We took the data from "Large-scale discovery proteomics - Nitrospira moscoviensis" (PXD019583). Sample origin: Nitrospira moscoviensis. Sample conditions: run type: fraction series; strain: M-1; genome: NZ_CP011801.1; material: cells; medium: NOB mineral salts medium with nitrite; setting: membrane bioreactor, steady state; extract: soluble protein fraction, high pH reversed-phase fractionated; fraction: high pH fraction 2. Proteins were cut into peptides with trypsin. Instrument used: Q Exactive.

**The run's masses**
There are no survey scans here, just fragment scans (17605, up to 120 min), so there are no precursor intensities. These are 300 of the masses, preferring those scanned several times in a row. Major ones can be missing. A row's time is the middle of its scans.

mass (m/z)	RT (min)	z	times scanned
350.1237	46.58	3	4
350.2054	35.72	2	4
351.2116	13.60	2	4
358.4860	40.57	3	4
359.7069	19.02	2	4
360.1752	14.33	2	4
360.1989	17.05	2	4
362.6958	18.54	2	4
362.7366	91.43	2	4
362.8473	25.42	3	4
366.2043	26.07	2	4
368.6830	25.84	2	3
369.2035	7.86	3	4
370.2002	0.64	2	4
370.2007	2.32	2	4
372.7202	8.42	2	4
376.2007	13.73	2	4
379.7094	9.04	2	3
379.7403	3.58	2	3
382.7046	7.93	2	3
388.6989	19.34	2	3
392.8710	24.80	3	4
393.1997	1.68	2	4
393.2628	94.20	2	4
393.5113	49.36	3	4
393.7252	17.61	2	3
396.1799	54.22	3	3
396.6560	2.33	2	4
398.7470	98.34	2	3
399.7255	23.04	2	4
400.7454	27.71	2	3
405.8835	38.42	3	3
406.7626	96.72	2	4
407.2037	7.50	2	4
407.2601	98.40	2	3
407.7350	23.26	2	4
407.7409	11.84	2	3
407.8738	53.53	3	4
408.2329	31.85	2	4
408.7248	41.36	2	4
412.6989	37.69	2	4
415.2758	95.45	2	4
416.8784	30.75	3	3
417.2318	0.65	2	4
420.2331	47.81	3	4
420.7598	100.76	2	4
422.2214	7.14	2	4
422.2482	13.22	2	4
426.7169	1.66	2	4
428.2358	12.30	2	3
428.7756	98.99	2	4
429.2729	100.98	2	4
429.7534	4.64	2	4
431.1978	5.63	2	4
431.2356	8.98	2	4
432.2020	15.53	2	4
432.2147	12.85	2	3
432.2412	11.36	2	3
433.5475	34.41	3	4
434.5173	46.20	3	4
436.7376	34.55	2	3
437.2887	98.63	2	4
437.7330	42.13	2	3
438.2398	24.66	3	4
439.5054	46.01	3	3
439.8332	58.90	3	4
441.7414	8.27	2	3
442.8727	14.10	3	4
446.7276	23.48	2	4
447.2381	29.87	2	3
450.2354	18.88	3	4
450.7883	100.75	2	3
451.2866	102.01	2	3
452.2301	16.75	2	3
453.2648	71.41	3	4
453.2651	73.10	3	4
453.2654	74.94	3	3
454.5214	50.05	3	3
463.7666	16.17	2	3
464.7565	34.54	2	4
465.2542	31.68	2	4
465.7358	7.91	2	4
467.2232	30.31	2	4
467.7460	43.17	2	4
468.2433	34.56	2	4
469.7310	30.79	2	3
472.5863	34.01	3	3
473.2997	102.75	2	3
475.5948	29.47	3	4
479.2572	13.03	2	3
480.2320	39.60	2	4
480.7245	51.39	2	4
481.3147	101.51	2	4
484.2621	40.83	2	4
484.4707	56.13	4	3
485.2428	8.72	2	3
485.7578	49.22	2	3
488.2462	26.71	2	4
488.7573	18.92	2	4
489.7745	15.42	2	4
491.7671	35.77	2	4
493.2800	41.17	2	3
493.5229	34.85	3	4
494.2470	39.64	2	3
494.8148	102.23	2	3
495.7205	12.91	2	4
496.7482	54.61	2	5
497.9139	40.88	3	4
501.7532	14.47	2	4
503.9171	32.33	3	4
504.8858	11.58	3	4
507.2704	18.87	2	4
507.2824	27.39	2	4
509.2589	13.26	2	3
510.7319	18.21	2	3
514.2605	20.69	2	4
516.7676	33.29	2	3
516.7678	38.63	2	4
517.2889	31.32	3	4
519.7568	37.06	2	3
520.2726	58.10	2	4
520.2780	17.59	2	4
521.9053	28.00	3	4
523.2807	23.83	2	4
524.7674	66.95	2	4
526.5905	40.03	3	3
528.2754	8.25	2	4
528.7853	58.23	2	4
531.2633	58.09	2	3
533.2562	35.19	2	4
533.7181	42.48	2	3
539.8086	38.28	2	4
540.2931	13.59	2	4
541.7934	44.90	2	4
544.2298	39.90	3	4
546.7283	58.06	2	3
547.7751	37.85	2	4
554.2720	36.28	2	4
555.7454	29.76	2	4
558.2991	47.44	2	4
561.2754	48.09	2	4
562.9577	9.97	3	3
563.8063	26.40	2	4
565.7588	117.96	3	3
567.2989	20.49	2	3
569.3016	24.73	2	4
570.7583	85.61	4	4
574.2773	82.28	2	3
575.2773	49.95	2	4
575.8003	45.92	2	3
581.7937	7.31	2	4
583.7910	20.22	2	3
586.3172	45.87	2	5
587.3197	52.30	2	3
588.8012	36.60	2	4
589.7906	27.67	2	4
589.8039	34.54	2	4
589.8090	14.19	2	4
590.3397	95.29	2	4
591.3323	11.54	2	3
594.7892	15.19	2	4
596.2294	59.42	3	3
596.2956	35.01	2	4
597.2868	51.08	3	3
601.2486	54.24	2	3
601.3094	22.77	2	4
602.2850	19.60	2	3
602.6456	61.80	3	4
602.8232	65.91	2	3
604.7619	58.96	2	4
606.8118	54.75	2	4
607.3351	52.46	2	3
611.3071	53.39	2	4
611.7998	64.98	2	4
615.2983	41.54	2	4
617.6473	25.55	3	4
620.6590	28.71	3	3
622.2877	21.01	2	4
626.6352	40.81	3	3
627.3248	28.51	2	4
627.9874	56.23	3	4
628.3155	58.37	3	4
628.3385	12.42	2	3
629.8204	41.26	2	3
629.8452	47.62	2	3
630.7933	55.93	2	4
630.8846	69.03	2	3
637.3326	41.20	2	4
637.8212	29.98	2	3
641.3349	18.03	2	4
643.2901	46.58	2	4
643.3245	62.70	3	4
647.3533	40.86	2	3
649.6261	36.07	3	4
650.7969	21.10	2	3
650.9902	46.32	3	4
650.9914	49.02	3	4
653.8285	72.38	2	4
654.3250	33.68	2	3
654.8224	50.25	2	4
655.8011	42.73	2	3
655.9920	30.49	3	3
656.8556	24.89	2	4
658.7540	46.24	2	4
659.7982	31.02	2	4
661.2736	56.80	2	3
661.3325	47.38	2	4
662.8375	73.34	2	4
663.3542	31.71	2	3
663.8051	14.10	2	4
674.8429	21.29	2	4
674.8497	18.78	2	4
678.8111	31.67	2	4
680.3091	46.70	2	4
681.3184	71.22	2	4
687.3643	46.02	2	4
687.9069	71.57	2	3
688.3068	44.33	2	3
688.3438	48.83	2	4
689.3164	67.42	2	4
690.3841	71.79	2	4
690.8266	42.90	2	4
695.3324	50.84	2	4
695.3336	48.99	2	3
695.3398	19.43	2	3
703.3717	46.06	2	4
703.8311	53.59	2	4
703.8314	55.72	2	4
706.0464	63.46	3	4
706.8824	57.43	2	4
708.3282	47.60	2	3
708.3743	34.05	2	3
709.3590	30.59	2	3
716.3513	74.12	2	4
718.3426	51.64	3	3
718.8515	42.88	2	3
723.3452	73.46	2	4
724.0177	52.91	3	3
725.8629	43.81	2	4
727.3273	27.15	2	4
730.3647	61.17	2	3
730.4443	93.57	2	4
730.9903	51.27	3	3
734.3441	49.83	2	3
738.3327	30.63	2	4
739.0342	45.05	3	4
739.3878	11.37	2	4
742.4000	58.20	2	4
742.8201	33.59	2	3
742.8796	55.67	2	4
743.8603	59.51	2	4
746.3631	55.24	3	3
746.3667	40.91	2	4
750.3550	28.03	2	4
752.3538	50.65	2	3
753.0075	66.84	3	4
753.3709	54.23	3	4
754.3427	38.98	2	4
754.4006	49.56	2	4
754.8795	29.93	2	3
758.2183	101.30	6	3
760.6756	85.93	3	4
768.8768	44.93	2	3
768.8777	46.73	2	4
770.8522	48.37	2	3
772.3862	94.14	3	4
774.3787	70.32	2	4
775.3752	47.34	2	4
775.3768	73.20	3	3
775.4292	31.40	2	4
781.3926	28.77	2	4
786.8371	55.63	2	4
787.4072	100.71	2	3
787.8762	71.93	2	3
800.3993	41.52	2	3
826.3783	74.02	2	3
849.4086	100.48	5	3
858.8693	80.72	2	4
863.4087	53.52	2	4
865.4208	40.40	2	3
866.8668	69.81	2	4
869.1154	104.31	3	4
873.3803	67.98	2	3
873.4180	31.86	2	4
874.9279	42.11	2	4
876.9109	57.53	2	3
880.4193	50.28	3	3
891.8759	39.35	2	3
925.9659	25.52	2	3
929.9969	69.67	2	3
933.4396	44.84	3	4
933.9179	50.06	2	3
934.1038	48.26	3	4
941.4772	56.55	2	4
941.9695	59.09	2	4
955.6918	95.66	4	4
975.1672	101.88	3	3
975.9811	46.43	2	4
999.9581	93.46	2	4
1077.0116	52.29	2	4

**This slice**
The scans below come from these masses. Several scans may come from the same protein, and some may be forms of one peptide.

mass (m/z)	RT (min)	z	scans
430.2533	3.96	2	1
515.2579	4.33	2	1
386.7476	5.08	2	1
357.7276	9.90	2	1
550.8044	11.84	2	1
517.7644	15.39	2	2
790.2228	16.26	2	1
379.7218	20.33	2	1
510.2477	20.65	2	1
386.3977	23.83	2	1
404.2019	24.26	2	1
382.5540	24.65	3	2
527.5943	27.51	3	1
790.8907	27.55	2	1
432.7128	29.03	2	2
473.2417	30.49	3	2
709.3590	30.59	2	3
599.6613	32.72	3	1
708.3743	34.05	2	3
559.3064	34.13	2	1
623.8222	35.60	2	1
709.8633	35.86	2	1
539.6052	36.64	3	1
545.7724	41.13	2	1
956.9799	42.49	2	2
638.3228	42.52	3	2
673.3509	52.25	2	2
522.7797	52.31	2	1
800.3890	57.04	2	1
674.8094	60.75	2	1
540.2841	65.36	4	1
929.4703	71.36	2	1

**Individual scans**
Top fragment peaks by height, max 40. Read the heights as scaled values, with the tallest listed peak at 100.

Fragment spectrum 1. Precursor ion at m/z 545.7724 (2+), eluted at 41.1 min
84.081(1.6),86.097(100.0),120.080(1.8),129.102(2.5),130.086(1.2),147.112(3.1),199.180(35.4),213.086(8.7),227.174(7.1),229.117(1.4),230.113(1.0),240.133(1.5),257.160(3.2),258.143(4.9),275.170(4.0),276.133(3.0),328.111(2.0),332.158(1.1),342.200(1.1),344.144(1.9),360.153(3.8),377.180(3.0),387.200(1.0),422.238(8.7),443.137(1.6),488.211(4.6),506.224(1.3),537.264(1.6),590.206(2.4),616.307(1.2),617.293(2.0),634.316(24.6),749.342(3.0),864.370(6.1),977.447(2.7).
Fragment ions:
  147.11 y1 +K
  275.17 y2 +Q
  422.24 y3 +F
  537.26 y4 +D
  634.32 y5 +P
  749.34 y6 +D
  864.37 y7 +D
  977.45 y8 +L
  227.17 b2 +IL
  342.20 b3 +D
  129.10 y1-H2O
  130.09 y1-NH3
  257.16 y2-H2O
  258.14 y2-NH3
  616.31 y5-H2O
  617.29 y5-NH3
  199.18 a2
  213.09 int. DP
  229.12 int. LD
  276.13 int. FQ
  328.11 int. DDP
  344.14 int. LDD
  360.15 int. PDF
  443.14 int. DDPD
  488.21 int. PDFQ
  84.08 imm K-NH3
  86.10 imm L/I
  120.08 imm F
Candidate: ILDDPDFQK
Reliability: confident, 99%
Source protein: Biotin carboxylase (accC, A0A0K2GCB2)

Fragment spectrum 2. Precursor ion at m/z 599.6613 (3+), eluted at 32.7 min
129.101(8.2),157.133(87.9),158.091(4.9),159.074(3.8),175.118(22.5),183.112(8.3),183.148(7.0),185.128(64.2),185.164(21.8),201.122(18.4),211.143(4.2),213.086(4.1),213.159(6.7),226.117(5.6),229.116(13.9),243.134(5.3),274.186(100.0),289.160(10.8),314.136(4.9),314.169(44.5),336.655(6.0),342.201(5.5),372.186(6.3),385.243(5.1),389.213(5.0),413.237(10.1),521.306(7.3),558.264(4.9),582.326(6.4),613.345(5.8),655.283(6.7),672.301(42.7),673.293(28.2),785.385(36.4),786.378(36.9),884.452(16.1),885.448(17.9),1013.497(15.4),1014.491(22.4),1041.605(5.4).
Fragment ions:
  1041.61 y9
  521.31 y9²⁺
  613.35 y11²⁺ +PS
  213.16 b2 +LV
  342.20 b3 +E
  129.10 y1-H2O
  185.16 a2
Candidate: LVEETPSPAVDDKLRK
Reliability: probable, 90%
Source protein: Biotin carboxylase (accC, A0A0K2GCB2)

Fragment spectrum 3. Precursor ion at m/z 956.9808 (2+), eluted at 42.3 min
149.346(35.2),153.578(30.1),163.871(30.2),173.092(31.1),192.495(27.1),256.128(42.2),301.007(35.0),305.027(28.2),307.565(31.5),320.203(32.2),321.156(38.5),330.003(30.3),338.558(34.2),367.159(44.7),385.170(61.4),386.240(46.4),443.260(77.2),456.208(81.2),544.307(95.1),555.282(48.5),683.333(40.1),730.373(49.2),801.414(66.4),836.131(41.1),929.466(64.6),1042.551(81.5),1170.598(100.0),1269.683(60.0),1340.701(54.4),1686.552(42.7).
Fragment ions:
  386.24 y4
  443.26 y5 +G
  544.31 y6 +T
  730.37 y8 +GE
  801.41 y9 +A
  929.47 y10 +Q
  1042.55 y11 +I
  1170.60 y12 +Q
  1269.68 y13 +V
  1340.70 y14 +A
  256.13 int. TPG
  385.17 int. PGTE
  456.21 int. PGTEA
Candidate: STPGTEAVQIQAGETGPAAK
Reliability: confident, 99%
Source protein: Putative quinol-cytochrome c reductase, cytochrome b subunit (NITMOv2_1280, A0A0K2G9T1)

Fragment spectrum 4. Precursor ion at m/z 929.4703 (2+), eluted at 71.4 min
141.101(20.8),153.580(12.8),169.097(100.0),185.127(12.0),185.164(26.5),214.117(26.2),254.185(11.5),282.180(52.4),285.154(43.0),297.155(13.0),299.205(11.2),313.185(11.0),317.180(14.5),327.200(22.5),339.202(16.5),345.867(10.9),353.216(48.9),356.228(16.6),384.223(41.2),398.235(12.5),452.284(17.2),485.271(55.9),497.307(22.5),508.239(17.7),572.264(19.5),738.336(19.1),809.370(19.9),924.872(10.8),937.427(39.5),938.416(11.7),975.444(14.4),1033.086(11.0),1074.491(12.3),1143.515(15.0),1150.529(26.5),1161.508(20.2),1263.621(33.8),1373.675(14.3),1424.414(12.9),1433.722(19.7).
Fragment ions:
  317.18 y4
  485.27 y6 +PA
  1074.49 b10
  1373.68 b13 +SIV
  1143.52 b11-H2O
  572.26 b11-H2O²⁺
Candidate: ETSLKDGDEVSIVPAIAGG
Reliability: probable, 90%
Source protein: Molybdopterin synthase sulfur carrier subunit (NITMOv2_2400, A0A0K2GCY2)
Further peaks fit a co-eluting peptide: IVGGVAVINVGAATETEMK [z=2] - b4 327.20, b6 497.31, y4 508.24, y6 738.34, y7 809.37, y9 937.43, y11 1150.53, y12 1263.62, y14 1433.72

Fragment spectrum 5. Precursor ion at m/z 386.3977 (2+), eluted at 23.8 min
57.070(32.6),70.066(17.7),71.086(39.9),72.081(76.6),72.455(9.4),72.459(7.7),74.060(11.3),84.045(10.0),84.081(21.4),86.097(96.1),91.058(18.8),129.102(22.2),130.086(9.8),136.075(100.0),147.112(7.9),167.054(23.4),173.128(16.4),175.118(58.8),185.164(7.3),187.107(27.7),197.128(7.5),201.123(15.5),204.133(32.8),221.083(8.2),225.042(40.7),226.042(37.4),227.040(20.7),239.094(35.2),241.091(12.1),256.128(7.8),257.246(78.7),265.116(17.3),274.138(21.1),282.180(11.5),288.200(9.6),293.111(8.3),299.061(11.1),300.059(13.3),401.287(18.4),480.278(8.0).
Fragment ions: -
Candidate: unknown

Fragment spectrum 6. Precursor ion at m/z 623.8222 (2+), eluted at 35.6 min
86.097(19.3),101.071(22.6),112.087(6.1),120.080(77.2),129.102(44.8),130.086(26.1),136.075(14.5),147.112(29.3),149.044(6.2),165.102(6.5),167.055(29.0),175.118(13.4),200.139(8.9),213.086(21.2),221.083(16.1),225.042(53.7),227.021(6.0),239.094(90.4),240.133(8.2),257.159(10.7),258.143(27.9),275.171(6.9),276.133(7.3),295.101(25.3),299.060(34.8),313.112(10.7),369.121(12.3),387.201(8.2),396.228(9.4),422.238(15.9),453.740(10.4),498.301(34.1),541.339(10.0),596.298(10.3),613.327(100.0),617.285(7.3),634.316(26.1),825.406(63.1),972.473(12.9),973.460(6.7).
Compared with scan 1, this peptide measures about 156.10 Da heavier. The peaks in common include scan 1's y1, y2, y3 and y5. Shifted by that mass: that scan's b3 to 498.30 (b4 here).
Fragment ions:
  147.11 y1 +K
  275.17 y2 +Q
  422.24 y3 +F
  634.32 y5 +PD
  498.30 b4
  613.33 b5 +D
  825.41 b7 +PD
  972.47 b8 +F
  129.10 y1-H2O
  130.09 y1-NH3
  257.16 y2-H2O
  258.14 y2-NH3
  617.29 y5-NH3
  596.30 b5-NH3
  213.09 int. DP
  276.13 int. FQ
  86.10 imm L/I
  101.07 imm Q
  112.09 imm R-NH3
  120.08 imm F
Candidate: RILDDPDFQK
Reliability: confident, 99%
Source protein: Biotin carboxylase (accC, A0A0K2GCB2)

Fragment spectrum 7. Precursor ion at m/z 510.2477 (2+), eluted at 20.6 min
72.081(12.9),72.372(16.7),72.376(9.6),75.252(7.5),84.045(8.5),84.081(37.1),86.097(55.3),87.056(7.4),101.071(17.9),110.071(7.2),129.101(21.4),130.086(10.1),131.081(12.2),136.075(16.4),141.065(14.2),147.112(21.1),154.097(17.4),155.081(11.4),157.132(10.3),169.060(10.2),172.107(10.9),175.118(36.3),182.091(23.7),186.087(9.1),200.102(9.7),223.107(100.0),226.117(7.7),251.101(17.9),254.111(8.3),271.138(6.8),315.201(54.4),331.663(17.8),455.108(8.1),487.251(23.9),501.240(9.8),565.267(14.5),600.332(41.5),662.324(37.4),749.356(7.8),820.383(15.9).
Fragment ions:
  175.12 y1 +R
  565.27 y5
  662.32 y6 +P
  331.66 y6²⁺
  749.36 y7 +S
  820.38 y8 +A
  200.10 b2 +QA
  271.14 b3 +A
  182.09 b2-H2O
  254.11 b3-NH3
  101.07 a1
  172.11 a2
  501.24 prec-H2O²⁺
  226.12 int. PGA
  84.05 imm Q-NH3
Candidate: QAASPGAFDR
Reliability: confident, 99%
Source protein: 16S rRNA (cytosine(967)-C(5))-methyltransferase (rsmB, A0A0K2G746)

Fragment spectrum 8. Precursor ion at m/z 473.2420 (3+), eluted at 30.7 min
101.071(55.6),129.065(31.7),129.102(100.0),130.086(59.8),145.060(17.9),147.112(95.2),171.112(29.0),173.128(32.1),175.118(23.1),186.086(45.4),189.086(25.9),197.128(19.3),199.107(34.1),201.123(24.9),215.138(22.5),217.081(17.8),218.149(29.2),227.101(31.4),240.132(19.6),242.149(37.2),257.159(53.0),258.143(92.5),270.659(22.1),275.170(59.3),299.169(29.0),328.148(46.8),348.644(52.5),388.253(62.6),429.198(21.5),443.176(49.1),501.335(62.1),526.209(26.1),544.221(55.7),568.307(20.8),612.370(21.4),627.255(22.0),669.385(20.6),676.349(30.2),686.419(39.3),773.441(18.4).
Fragment ions:
  147.11 y1 +K
  275.17 y2 +Q
  388.25 y3 +I
  501.34 y4 +L
  686.42 y6 +GQ
  773.44 y7 +S
  199.11 b2 +TP
  328.15 b3 +E
  429.20 b4 +T
  544.22 b5 +D
  129.10 y1-H2O
  130.09 y1-NH3
  257.16 y2-H2O
  258.14 y2-NH3
  612.37 y5-NH3
  669.39 y6-NH3
  526.21 b5-H2O
  627.26 b6-H2O
  171.11 a2
  145.06 int. SG
  186.09 int. GQ
  189.09 int. TS
  217.08 int. TD
  227.10 int. PE
  242.15 int. QL
  299.17 int. GQL
  443.18 int. PETD
  101.07 imm Q
Candidate: TPETDTSGQLIQK
Reliability: confident, 98%
Source protein: Molybdenum cofactor biosynthesis protein B (moaB, A0A0K2GB33)

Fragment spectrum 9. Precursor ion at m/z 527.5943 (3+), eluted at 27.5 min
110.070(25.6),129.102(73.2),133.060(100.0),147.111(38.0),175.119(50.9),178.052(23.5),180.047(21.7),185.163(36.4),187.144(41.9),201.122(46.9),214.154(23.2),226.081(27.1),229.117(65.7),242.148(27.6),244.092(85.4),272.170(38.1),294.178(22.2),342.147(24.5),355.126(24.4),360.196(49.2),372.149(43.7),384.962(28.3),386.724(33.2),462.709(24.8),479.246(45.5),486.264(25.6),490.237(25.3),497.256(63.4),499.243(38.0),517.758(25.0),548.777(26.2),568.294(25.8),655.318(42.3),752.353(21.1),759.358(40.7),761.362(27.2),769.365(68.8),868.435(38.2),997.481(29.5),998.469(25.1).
Fragment ions:
  175.12 y1 +R
  360.20 y4 +GAG
  497.26 y5 +H
  568.29 y6 +A
  655.32 y7 +S
  769.37 y8 +N
  868.44 y9 +V
  997.48 y10 +E
  499.24 y10²⁺
  548.78 y11²⁺ +V
  244.09 b2 +DQ
  372.15 b3 +Q
  490.24 y10-H2O²⁺
  226.08 b2-H2O
  355.13 b3-NH3
  201.12 int. VE-CO
  214.15 int. QL-CO
  229.12 int. VE
  242.15 int. QL
  110.07 imm H
Candidate: DQQLVEVNSAHGAGR
Reliability: confident, 99%
Source protein: NADH-quinone oxidoreductase (nuoG, A0A0K2G7Z6)

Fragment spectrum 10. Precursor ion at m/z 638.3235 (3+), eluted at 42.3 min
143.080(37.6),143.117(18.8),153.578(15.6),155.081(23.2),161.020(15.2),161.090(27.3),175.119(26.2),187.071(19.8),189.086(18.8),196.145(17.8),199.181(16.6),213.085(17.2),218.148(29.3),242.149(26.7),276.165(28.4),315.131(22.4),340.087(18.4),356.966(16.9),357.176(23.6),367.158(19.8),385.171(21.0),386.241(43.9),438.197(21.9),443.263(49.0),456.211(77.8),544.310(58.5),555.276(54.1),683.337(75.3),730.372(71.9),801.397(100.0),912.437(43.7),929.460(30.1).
Same neutral mass as scan 3, in a different charge state and at about the same time. Recurring here: that scan's y4, y5, y6, y8, y9 and y10.
Fragment ions:
  218.15 y2 +AK
  386.24 y4 +PA
  443.26 y5 +G
  544.31 y6 +T
  730.37 y8 +GE
  801.40 y9 +A
  929.46 y10 +Q
  189.09 b2 +ST
  357.18 y8-NH3²⁺
  912.44 y10-NH3
  161.09 a2
  143.08 int. AA
  155.08 int. PG
  187.07 int. GE
  242.15 int. QI
  385.17 int. PGTE
  555.28 int. PGTEAV
Candidate: STPGTEAVQIQAGETGPAAK
Reliability: probable, 90%
Source protein: Putative quinol-cytochrome c reductase, cytochrome b subunit (NITMOv2_1280, A0A0K2G9T1)

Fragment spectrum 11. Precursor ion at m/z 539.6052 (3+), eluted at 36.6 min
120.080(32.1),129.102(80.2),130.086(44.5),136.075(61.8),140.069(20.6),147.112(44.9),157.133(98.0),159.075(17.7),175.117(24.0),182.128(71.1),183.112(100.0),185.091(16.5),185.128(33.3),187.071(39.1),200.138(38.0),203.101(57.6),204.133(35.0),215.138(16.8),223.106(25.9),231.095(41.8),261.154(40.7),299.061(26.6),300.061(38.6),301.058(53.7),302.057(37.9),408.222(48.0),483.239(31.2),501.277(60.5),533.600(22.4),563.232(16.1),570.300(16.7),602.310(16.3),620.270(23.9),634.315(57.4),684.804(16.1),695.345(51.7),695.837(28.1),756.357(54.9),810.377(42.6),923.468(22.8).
Fragment ions:
  147.11 y1 +K
  204.13 y2 +G
  261.15 y3 +G
  408.22 y4 +F
  634.32 y6 +PE
  602.31 y11²⁺
  695.35 y13²⁺ +GE
  129.10 y1-H2O
  130.09 y1-NH3
  483.24 b9-H2O²⁺
  200.14 a2
  533.60 prec-H2O³⁺
  120.08 imm F
Candidate: QVGEALRNDPEFGGK
Reliability: confident, 99%
Source protein: Putative Small-conductance mechanosensitive ion channel (NITMOv2_3885, A0A0K2GI23)

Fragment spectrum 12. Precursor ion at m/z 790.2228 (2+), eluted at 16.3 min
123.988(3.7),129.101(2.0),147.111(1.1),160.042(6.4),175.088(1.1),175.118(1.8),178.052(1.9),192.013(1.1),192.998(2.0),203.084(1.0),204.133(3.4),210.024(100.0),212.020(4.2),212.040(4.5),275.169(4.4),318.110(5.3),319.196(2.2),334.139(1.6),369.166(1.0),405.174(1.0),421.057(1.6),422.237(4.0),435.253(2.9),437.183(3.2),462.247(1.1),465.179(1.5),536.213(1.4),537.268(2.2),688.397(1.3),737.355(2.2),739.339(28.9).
Fragment ions: -
Candidate: unassigned

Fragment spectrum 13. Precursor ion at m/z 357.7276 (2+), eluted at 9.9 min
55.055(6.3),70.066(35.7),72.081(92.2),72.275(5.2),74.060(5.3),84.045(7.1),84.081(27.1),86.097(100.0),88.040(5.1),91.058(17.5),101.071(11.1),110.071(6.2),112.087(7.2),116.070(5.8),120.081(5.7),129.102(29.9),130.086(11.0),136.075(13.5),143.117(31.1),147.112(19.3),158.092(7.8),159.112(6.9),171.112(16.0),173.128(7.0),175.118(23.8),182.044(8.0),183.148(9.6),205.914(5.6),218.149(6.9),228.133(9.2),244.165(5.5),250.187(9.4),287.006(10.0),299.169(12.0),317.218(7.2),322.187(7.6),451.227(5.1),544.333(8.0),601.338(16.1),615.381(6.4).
Fragment ions:
  147.11 y1 +K
  218.15 y2 +A
  317.22 y3 +V
  615.38 y6 +AVQ
  171.11 b2 +VA
  129.10 y1-H2O
  130.09 y1-NH3
  143.12 a2
  299.17 int. AVQ
  72.08 imm V
  84.05 imm Q-NH3
  84.08 imm K-NH3
  101.07 imm Q
Candidate: VAVQVAK
Reliability: probable, 85%
Source protein: tRNA dimethylallyltransferase (miaA, A0A0K2GGJ2)

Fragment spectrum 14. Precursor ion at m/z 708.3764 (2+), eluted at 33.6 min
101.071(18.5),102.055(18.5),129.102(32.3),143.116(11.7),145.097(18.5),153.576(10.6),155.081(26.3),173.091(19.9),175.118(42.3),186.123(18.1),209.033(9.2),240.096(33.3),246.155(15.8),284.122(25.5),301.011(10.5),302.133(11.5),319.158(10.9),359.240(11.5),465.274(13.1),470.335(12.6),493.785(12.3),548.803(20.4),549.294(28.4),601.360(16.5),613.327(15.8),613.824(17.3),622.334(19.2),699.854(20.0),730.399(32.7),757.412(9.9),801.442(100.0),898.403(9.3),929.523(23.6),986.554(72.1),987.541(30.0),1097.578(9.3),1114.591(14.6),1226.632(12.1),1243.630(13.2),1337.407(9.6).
Fragment ions:
  175.12 y1 +R
  246.16 y2 +A
  359.24 y3 +L
  601.36 y5 +EL
  730.40 y6 +E
  801.44 y7 +A
  465.27 y8²⁺ +K
  986.55 y9 +G
  493.79 y9²⁺
  622.33 y11²⁺ +EQ
  173.09 b2 +AT
  302.13 b3 +E
  1097.58 y10-NH3
  548.80 y10-H2O²⁺
  549.29 y10-NH3²⁺
  1226.63 y11-NH3
  613.33 y11-H2O²⁺
  613.82 y11-NH3²⁺
  155.08 b2-H2O
  284.12 b3-H2O
  145.10 a2
  699.85 prec-NH3²⁺
  186.12 int. GK
  101.07 imm Q
  102.06 imm E
Candidate: ATEQGKAEELLAR
Reliability: confident, 99%
Source protein: Putative Monoheme cytochrome c (NITMOv2_0733, A0A0K2G8I5)

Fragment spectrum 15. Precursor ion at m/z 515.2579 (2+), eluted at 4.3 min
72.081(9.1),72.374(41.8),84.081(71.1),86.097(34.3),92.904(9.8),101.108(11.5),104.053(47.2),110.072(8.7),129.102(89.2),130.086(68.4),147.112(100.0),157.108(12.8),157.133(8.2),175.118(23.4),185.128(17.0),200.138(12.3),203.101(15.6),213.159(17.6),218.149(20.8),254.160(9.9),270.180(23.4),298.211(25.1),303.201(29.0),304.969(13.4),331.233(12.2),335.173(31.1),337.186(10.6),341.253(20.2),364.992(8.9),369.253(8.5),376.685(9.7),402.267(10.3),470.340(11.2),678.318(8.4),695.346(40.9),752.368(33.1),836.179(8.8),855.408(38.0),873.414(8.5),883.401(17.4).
Fragment ions:
  147.11 y1 +K
  335.17 y3 +GM
  873.41 y9
  254.16 b2 +RP
  695.35 b7
  752.37 b8 +G
  376.69 b8²⁺
  883.40 b9 +M
  129.10 y1-H2O
  130.09 y1-NH3
  855.41 y9-H2O
  678.32 b7-NH3
  84.08 imm K-NH3
  101.11 imm K
  104.05 imm M
Candidate: RPAPTGDGMK
Reliability: confident, 99%
Source protein: Carbamoyltransferase (NITMOv2_0344, A0A0K2G849)

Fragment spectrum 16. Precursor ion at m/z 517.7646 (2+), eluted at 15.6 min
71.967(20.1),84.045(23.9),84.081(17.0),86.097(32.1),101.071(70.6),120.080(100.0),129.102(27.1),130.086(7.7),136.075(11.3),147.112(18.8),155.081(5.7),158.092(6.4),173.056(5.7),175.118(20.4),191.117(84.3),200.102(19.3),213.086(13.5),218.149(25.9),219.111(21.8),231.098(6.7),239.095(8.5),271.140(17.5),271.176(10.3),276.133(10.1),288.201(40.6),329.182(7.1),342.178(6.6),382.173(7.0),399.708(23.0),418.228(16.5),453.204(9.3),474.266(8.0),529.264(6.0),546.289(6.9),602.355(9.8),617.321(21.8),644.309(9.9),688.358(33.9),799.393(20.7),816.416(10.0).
Fragment ions:
  147.11 y1 +K
  218.15 y2 +A
  418.23 y4 +AE
  546.29 y5 +Q
  617.32 y6 +A
  688.36 y7 +A
  816.42 y8 +Q
  219.11 b2 +AF
  129.10 y1-H2O
  130.09 y1-NH3
  329.18 y3-H2O
  529.26 y5-NH3
  799.39 y8-NH3
  399.71 y8-H2O²⁺
  191.12 a2
  200.10 int. QA
  271.14 int. QAA
  276.13 int. FQ
  342.18 int. AAQA
  84.05 imm E-H2O
  84.08 imm K-NH3
  101.07 imm Q
  120.08 imm F
Candidate: AFQAAQAEAK
Reliability: confident, 99%
Source protein: Biotin carboxylase (accC, A0A0K2GCB2)

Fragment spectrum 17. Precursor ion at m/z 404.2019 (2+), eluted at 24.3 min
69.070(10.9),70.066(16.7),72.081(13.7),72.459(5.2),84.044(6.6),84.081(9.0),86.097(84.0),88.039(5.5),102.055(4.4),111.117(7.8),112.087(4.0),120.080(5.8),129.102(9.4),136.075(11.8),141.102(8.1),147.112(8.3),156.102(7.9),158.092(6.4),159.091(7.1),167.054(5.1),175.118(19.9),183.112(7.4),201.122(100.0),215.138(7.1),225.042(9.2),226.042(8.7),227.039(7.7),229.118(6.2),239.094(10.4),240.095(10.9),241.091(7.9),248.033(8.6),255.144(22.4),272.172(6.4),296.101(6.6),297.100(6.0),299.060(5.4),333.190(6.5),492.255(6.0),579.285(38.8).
Fragment ions:
  175.12 y1 +R
  272.17 y2 +P
  492.26 y4 +GY
  579.29 y5 +S
  229.12 b2 +DI
  158.09 y1-NH3
  255.14 y2-NH3
  88.04 a1
  201.12 a2
  70.07 imm P
  86.10 imm L/I
  112.09 imm R-NH3
  136.08 imm Y
Candidate: DISGYPR
Reliability: probable, 95%
Source protein: Tll0287-like domain-containing protein (NITMOv2_1386, A0A0K2GA34)

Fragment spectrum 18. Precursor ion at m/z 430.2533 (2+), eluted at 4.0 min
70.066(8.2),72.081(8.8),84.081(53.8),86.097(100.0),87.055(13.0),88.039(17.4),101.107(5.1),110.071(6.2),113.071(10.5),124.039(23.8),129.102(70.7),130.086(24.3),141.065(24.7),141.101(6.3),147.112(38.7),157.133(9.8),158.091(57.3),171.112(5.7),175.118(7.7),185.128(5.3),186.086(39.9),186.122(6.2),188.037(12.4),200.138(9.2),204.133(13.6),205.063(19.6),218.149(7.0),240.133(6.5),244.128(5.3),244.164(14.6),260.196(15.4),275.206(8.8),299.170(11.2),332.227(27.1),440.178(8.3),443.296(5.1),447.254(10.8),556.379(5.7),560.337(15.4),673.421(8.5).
Fragment ions:
  147.11 y1 +K
  244.16 y2 +P
  443.30 y4 +AK
  556.38 y5 +L
  205.06 b2 +GM(+15.99)
  129.10 y1-H2O
  130.09 y1-NH3
  141.07 b2-CH4SO
  240.13 b3-CH4SO
  70.07 imm P
  72.08 imm V
  84.08 imm K-NH3
  86.10 imm L/I
  101.11 imm K
Candidate: GM(+15.99)VLAKPK
Reliability: confident, 99%
Source protein: Elongation factor Tu (tufB, A0A0K2G9S8)

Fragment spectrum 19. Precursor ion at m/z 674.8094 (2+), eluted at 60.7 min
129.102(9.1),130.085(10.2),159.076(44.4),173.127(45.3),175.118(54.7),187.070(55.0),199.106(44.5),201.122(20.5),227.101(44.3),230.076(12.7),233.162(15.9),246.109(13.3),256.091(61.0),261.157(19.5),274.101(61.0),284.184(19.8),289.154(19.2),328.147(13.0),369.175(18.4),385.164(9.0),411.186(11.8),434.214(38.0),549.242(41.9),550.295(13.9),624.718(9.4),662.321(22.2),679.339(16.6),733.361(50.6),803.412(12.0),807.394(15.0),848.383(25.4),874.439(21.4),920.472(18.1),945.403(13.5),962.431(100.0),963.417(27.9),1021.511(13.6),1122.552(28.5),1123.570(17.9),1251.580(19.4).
Fragment ions:
  175.12 y1 +R
  434.21 y3 +QM
  549.24 y4 +D
  662.32 y5 +I
  733.36 y6 +A
  848.38 y7 +D
  962.43 y8 +N
  187.07 b2 +DA
  274.10 b3 +S
  945.40 y8-NH3
  256.09 b3-H2O
  369.18 b4-H2O
  159.08 a2
  246.11 a3
  173.13 int. SI-CO
  201.12 int. SI
  230.08 int. ND
Candidate: DASINDAIDQMR
Reliability: confident, 99%
Source protein: UvrABC system protein B (uvrB, A0A0K2GG86)
Further peaks fit a co-eluting peptide: PETTLQEFVER [z=2] - b2 227.10, b3 328.15, y4 550.30, y5 679.34, y6 807.39, y7 920.47

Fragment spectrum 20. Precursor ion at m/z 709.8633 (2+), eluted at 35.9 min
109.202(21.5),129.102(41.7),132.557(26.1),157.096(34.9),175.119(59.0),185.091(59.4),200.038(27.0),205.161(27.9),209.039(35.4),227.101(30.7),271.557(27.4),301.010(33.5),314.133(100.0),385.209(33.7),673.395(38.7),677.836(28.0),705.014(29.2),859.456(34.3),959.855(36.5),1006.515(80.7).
Fragment ions:
  175.12 y1 +R
  673.40 y6
  859.46 y8 +AD
  1006.52 y9 +F
  185.09 b2 +SP
  314.13 b3 +E
  157.10 a2
  227.10 int. PE
Candidate: SPEVFADEAAVKR
Reliability: confident, 99%
Source protein: Cytochrome c (NITMOv2_2277, A0A0K2GCL8)

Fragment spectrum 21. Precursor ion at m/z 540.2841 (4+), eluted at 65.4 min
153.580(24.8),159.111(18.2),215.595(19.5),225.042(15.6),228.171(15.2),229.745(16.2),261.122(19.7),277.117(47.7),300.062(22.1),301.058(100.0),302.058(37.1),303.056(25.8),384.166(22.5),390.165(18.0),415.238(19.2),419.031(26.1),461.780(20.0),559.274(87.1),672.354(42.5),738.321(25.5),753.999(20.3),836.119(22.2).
Fragment ions: -
Candidate: no peptide assigned

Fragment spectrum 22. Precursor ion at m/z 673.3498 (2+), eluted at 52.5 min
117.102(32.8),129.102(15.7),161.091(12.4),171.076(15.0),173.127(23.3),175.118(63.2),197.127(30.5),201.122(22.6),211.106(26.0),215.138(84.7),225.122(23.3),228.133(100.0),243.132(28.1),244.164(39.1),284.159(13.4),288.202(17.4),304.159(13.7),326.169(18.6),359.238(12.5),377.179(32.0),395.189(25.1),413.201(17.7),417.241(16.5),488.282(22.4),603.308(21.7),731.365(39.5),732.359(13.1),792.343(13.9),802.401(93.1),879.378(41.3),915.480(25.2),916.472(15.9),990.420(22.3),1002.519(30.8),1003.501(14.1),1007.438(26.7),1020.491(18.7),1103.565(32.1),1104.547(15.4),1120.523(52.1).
Fragment ions:
  175.12 y1 +R
  359.24 y3 +IA
  488.28 y4 +E
  603.31 y5 +D
  731.37 y6 +Q
  802.40 y7 +A
  915.48 y8 +L
  1002.52 y9 +S
  1103.57 y10 +T
  243.13 b2 +EL
  225.12 b2-H2O
  326.17 b3-H2O
  413.20 b4-H2O
  215.14 a2
  173.13 int. SL-CO
  201.12 int. SL
Candidate: ELTSLAQDEIAR
Reliability: confident, 99%
Source protein: Hemin import ATP-binding protein HmuV (hmuV, A0A0K2GBK2)
Further peaks fit a co-eluting peptide: VQIQSMEDEIR [z=2] - b2 228.13, y2 288.20, y3 417.24, y7 879.38, y8 1007.44, y9 1120.52

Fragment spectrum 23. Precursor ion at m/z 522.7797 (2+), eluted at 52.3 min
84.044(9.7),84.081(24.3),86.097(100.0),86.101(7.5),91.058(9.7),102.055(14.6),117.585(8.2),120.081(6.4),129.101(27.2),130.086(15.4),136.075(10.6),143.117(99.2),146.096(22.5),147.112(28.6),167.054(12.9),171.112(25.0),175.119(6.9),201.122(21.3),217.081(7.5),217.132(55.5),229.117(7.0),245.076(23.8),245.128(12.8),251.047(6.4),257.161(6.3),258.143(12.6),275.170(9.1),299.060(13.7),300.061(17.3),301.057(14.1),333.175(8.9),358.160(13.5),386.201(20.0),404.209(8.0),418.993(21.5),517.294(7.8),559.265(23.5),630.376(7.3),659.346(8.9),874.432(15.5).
Fragment ions:
  147.11 y1 +K
  275.17 y2 +Q
  404.21 y3 +E
  517.29 y4 +I
  630.38 y5 +L
  874.43 y7 +DE
  171.11 b2 +GL
  129.10 y1-H2O
  130.09 y1-NH3
  257.16 y2-H2O
  386.20 y3-H2O
  143.12 a2
  258.14 a3
  201.12 int. LD-CO
  217.08 int. DE-CO
  229.12 int. LD
  245.08 int. DE
  358.16 int. LDE
  84.04 imm E-H2O
  84.08 imm K-NH3
  86.10 imm L/I
  102.06 imm E
Candidate: GLDELIEQK
Reliability: confident, 99%
Source protein: 16S rRNA (cytosine(967)-C(5))-methyltransferase (rsmB, A0A0K2G746)

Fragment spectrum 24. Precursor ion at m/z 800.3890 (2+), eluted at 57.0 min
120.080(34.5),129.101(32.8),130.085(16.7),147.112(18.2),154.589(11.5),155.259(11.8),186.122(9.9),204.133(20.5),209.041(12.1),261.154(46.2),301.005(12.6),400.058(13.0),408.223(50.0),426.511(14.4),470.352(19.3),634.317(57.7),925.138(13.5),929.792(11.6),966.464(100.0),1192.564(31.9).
Compared with scan 11, the neutral mass is about 17.03 Da lighter. The peaks in common include that scan's y1, y2, y3, y4 and y6.
Fragment ions:
  147.11 y1 +K
  204.13 y2 +G
  261.15 y3 +G
  408.22 y4 +F
  634.32 y6 +PE
  966.46 b9
  1192.56 b11 +PE
  129.10 y1-H2O
  130.09 y1-NH3
  186.12 y2-H2O
  120.08 imm F
Candidate: (-17.03)-QVGEALRNDPEFGGK
Reliability: probable, 90%
Source protein: Putative Small-conductance mechanosensitive ion channel (NITMOv2_3885, A0A0K2GI23)

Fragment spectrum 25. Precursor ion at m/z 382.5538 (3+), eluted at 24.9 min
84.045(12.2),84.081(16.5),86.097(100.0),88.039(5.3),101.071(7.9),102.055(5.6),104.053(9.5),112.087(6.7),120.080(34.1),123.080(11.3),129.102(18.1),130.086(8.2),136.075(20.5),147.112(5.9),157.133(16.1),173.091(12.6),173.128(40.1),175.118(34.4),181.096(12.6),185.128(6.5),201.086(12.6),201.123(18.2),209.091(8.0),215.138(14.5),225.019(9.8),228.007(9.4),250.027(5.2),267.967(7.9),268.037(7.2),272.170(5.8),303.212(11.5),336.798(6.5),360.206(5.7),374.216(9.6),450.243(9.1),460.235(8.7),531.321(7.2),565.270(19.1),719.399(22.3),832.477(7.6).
Fragment ions:
  175.12 y1 +R
  303.21 y2 +K
  531.32 y4 +VE
  719.40 y6 +ST
  360.21 y6²⁺
  832.48 y7 +L
  185.13 b2 +LA
  157.13 a2
  84.05 imm E-H2O
  84.08 imm K-NH3
  86.10 imm L/I
  102.06 imm E
  112.09 imm R-NH3
Candidate: LAELSTVEKR
Reliability: confident, 99%
Source protein: Ribonuclease Y (rny, A0A0K2GHX4)

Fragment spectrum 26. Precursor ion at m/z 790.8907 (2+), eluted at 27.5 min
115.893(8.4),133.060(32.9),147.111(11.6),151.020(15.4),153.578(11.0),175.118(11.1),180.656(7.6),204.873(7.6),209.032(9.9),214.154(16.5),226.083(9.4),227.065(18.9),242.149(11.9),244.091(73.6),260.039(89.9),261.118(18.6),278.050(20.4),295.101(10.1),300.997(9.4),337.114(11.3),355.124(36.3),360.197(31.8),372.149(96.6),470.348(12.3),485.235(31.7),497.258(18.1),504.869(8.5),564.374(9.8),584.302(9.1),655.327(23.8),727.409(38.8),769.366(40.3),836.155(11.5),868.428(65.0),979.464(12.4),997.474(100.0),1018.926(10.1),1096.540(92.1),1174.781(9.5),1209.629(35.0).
Same neutral mass as scan 9, at another charge and at about the same time. The peaks in common include scan 9's b3, y1, y4, y5, y7, y8, y9 and y10.
Fragment ions:
  175.12 y1 +R
  360.20 y4 +GAG
  497.26 y5 +H
  655.33 y7 +SA
  769.37 y8 +N
  868.43 y9 +V
  997.47 y10 +E
  1096.54 y11 +V
  1209.63 y12 +L
  244.09 b2 +DQ
  372.15 b3 +Q
  485.24 b4 +L
  584.30 b5 +V
  979.46 y10-H2O
  226.08 b2-H2O
  227.07 b2-NH3
  355.12 b3-NH3
  214.15 int. QL-CO
  242.15 int. QL
Candidate: DQQLVEVNSAHGAGR
Reliability: confident, 99%
Source protein: NADH-quinone oxidoreductase (nuoG, A0A0K2G7Z6)

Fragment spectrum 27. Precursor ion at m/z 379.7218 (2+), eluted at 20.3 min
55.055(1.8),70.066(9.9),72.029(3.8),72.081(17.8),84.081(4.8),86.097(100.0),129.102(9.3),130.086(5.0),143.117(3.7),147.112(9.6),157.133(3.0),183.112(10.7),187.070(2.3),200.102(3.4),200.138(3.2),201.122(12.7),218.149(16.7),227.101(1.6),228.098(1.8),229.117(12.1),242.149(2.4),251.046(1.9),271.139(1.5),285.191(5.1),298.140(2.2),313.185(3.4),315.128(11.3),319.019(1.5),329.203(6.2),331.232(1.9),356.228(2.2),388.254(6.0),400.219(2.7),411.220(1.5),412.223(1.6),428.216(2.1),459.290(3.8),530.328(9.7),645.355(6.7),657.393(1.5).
Fragment ions:
  147.11 y1 +K
  218.15 y2 +A
  331.23 y3 +I
  388.25 y4 +G
  459.29 y5 +A
  530.33 y6 +A
  645.36 y7 +D
  229.12 b2 +LD
  428.22 b5 +AAG
  129.10 y1-H2O
  130.09 y1-NH3
  200.14 y2-H2O
  201.12 a2
  400.22 a5
  187.07 int. DA
  200.10 int. AAG
  242.15 int. AGI
  313.19 int. AAGI
  315.13 int. DAAG
  84.08 imm K-NH3
  86.10 imm L/I
Candidate: LDAAGIAK
Reliability: confident, 99%
Source protein: Ribonuclease Y (rny, A0A0K2GHX4)

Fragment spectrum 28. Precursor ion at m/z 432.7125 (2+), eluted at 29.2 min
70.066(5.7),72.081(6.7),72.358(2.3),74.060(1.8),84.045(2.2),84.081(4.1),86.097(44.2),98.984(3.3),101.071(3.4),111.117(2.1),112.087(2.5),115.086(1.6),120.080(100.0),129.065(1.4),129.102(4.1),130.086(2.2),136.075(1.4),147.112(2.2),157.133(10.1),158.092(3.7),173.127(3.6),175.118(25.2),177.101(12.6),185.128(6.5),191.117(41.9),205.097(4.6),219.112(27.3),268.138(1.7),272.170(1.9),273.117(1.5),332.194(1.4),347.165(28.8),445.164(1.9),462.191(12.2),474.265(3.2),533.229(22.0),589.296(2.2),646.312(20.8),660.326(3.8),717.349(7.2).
Fragment ions:
  175.12 y1 +R
  347.17 y3 +GD
  462.19 y4 +D
  533.23 y5 +A
  646.31 y6 +L
  717.35 y7 +A
  219.11 b2 +FA
  332.19 b3 +L
  158.09 y1-NH3
  273.12 y2-NH3
  445.16 y4-NH3
  191.12 a2
  157.13 int. AL-CO
  185.13 int. AL
  86.10 imm L/I
  112.09 imm R-NH3
  120.08 imm F
Candidate: FALADGDR
Reliability: confident, 99%
Source protein: NADH-quinone oxidoreductase (nuoG, A0A0K2G7Z6)

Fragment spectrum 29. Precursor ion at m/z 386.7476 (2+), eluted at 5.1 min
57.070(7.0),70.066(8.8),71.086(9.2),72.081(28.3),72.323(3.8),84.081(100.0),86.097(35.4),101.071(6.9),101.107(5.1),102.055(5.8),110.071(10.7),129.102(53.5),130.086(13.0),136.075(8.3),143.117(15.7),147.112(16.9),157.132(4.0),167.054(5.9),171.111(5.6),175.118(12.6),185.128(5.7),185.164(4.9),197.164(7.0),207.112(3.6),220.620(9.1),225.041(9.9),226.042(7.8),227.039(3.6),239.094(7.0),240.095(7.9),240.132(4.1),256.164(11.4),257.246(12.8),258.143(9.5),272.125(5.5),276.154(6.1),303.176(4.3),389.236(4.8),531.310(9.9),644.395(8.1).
Fragment ions:
  147.11 y1 +K
  276.15 y2 +E
  389.24 y3 +L
  531.31 y5 +AA
  644.40 y6 +L
  129.10 y1-H2O
  130.09 y1-NH3
  258.14 y2-H2O
  101.11 a1
  256.16 int. LAA
  84.08 imm K-NH3
  86.10 imm L/I
  102.06 imm E
Candidate: KLAALEK
Reliability: confident, 99%
Source protein: Ribonuclease Y (rny, A0A0K2GHX4)

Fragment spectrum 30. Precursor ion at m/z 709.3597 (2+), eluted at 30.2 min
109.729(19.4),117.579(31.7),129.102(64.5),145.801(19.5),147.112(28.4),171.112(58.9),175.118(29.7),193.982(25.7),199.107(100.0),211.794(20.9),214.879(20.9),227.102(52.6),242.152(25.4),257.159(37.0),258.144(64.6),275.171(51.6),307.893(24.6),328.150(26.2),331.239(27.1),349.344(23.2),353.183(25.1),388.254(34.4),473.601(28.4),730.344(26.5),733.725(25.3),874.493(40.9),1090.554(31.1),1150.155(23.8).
Same neutral mass as scan 8, in a different charge state. Recurring here: scan 8's b2, b3, y1, y2 and y3.
Fragment ions:
  147.11 y1 +K
  275.17 y2 +Q
  388.25 y3 +I
  874.49 y8
  199.11 b2 +TP
  328.15 b3 +E
  129.10 y1-H2O
  257.16 y2-H2O
  258.14 y2-NH3
  171.11 a2
  227.10 int. PE
Candidate: TPETDTSGQLIQK
Reliability: confident, 99%
Source protein: Molybdenum cofactor biosynthesis protein B (moaB, A0A0K2GB33)

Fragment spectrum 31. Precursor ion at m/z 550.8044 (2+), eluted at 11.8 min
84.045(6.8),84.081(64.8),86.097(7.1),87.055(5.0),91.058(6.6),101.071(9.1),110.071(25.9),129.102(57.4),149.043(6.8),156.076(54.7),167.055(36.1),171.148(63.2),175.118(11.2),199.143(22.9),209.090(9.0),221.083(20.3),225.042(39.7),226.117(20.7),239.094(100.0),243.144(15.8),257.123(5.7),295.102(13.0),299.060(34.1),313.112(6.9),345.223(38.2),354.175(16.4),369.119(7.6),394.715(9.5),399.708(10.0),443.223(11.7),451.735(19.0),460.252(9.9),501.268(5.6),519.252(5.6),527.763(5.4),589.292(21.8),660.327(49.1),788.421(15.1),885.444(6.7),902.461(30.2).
Fragment ions:
  175.12 y1 +R
  345.22 y3 +LG
  460.25 y4 +D
  589.29 y5 +E
  660.33 y6 +A
  788.42 y7 +K
  394.72 y7²⁺
  902.46 y8 +N
  451.74 y8²⁺
  501.27 y9²⁺ +V
  199.14 b2 +VV
  443.22 y4-NH3
  885.44 y8-NH3
  171.15 a2
  84.05 imm E-H2O
  84.08 imm K-NH3
  86.10 imm L/I
  87.06 imm N
Candidate: VVNKAEDLGR
Reliability: confident, 99%
Source protein: Biotin carboxylase (accC, A0A0K2GCB2)

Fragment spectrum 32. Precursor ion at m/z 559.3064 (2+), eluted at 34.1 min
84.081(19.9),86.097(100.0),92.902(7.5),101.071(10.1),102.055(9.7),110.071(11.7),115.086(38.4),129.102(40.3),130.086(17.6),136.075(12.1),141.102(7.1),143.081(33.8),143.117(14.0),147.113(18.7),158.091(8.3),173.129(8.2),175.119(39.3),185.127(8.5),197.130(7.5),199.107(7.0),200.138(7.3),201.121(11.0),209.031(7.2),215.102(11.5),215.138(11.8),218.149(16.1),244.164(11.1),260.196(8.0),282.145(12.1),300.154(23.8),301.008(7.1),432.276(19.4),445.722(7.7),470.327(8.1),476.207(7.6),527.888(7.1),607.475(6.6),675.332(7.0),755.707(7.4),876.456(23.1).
Fragment ions:
  147.11 y1 +K
  218.15 y2 +A
  432.28 y4 +TL
  876.46 y8
  143.08 b2 +AA
  129.10 y1-H2O
  130.09 y1-NH3
  200.14 y2-H2O
  201.12 y2-NH3
  115.09 a2
  185.13 int. LA
  215.10 int. VD
  215.14 int. TL
  84.08 imm K-NH3
  86.10 imm L/I
  102.06 imm E
Candidate: AAVDETVTLAK
Reliability: confident, 99%
Source protein: 16S rRNA (cytosine(967)-C(5))-methyltransferase (rsmB, A0A0K2G746)

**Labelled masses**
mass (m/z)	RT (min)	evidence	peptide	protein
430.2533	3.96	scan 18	GM(+15.99)VLAKPK	tufB
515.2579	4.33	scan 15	RPAPTGDGMK	Carbamoyltransferase (A0A0K2G849)
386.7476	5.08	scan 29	KLAALEK	rny
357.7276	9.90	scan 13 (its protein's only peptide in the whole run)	VAVQVAK	miaA (rests on one peptide)
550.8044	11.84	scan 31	VVNKAEDLGR	accC
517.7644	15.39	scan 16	AFQAAQAEAK	accC
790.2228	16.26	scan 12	unlabelled	-
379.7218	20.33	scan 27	LDAAGIAK	rny
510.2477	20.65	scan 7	QAASPGAFDR	rsmB
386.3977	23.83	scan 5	unlabelled	-
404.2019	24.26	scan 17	DISGYPR	Tll0287-like domain-containing protein (A0A0K2GA34)
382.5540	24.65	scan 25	LAELSTVEKR	rny
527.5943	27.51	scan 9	DQQLVEVNSAHGAGR	nuoG
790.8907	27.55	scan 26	DQQLVEVNSAHGAGR	nuoG
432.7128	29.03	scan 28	FALADGDR	nuoG
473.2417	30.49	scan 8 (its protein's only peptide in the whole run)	TPETDTSGQLIQK	moaB (rests on one peptide)
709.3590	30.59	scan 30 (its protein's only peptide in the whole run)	TPETDTSGQLIQK	moaB (rests on one peptide)
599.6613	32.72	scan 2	LVEETPSPAVDDKLRK	accC
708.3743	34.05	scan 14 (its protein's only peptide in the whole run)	ATEQGKAEELLAR	Putative Monoheme cytochrome c (A0A0K2G8I5) (rests on one peptide)
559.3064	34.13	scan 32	AAVDETVTLAK	rsmB
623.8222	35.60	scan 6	RILDDPDFQK	accC
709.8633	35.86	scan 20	SPEVFADEAAVKR	Cytochrome c (A0A0K2GCL8)
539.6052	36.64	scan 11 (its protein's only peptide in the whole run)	QVGEALRNDPEFGGK	Putative Small-conductance mechanosensitive ion channel (A0A0K2GI23) (rests on one peptide)
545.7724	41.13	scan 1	ILDDPDFQK	accC
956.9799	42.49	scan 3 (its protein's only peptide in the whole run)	STPGTEAVQIQAGETGPAAK	Putative quinol-cytochrome c reductase, cytochrome b subunit (A0A0K2G9T1) (rests on one peptide)
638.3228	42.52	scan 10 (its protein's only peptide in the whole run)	STPGTEAVQIQAGETGPAAK	Putative quinol-cytochrome c reductase, cytochrome b subunit (A0A0K2G9T1) (rests on one peptide)
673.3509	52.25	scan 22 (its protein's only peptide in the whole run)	ELTSLAQDEIAR	hmuV (rests on one peptide)
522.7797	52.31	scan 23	GLDELIEQK	rsmB
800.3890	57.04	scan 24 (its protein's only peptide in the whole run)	(-17.03)-QVGEALRNDPEFGGK	Putative Small-conductance mechanosensitive ion channel (A0A0K2GI23) (rests on one peptide)
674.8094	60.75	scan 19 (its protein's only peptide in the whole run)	DASINDAIDQMR	uvrB (rests on one peptide)
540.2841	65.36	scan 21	unlabelled	-
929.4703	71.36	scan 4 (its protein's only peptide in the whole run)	ETSLKDGDEVSIVPAIAGG	Molybdopterin synthase sulfur carrier subunit (A0A0K2GCY2) (rests on one peptide)

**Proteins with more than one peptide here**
- Scans 1, 2, 6, 16 and 31: 5 peptides of Biotin carboxylase (accC, A0A0K2GCB2). These scans cover residues 170-189, 238-253 and 423-432 of its 446 residues.
- Scans 7, 23 and 32: 3 peptides of 16S rRNA (cytosine(967)-C(5))-methyltransferase (rsmB, A0A0K2G746). These scans cover residues 33-41, 108-118 and 335-344 of its 466 residues.
- Scans 9, 26 and 28: 2 peptides of NADH-quinone oxidoreductase (nuoG, A0A0K2G7Z6). These scans cover residues 242-256 and 817-824 of its 887 residues.
- Scans 25, 27 and 29: 3 peptides of Ribonuclease Y (rny, A0A0K2GHX4). These scans cover residues 94-103, 114-120 and 182-189 of its 533 residues.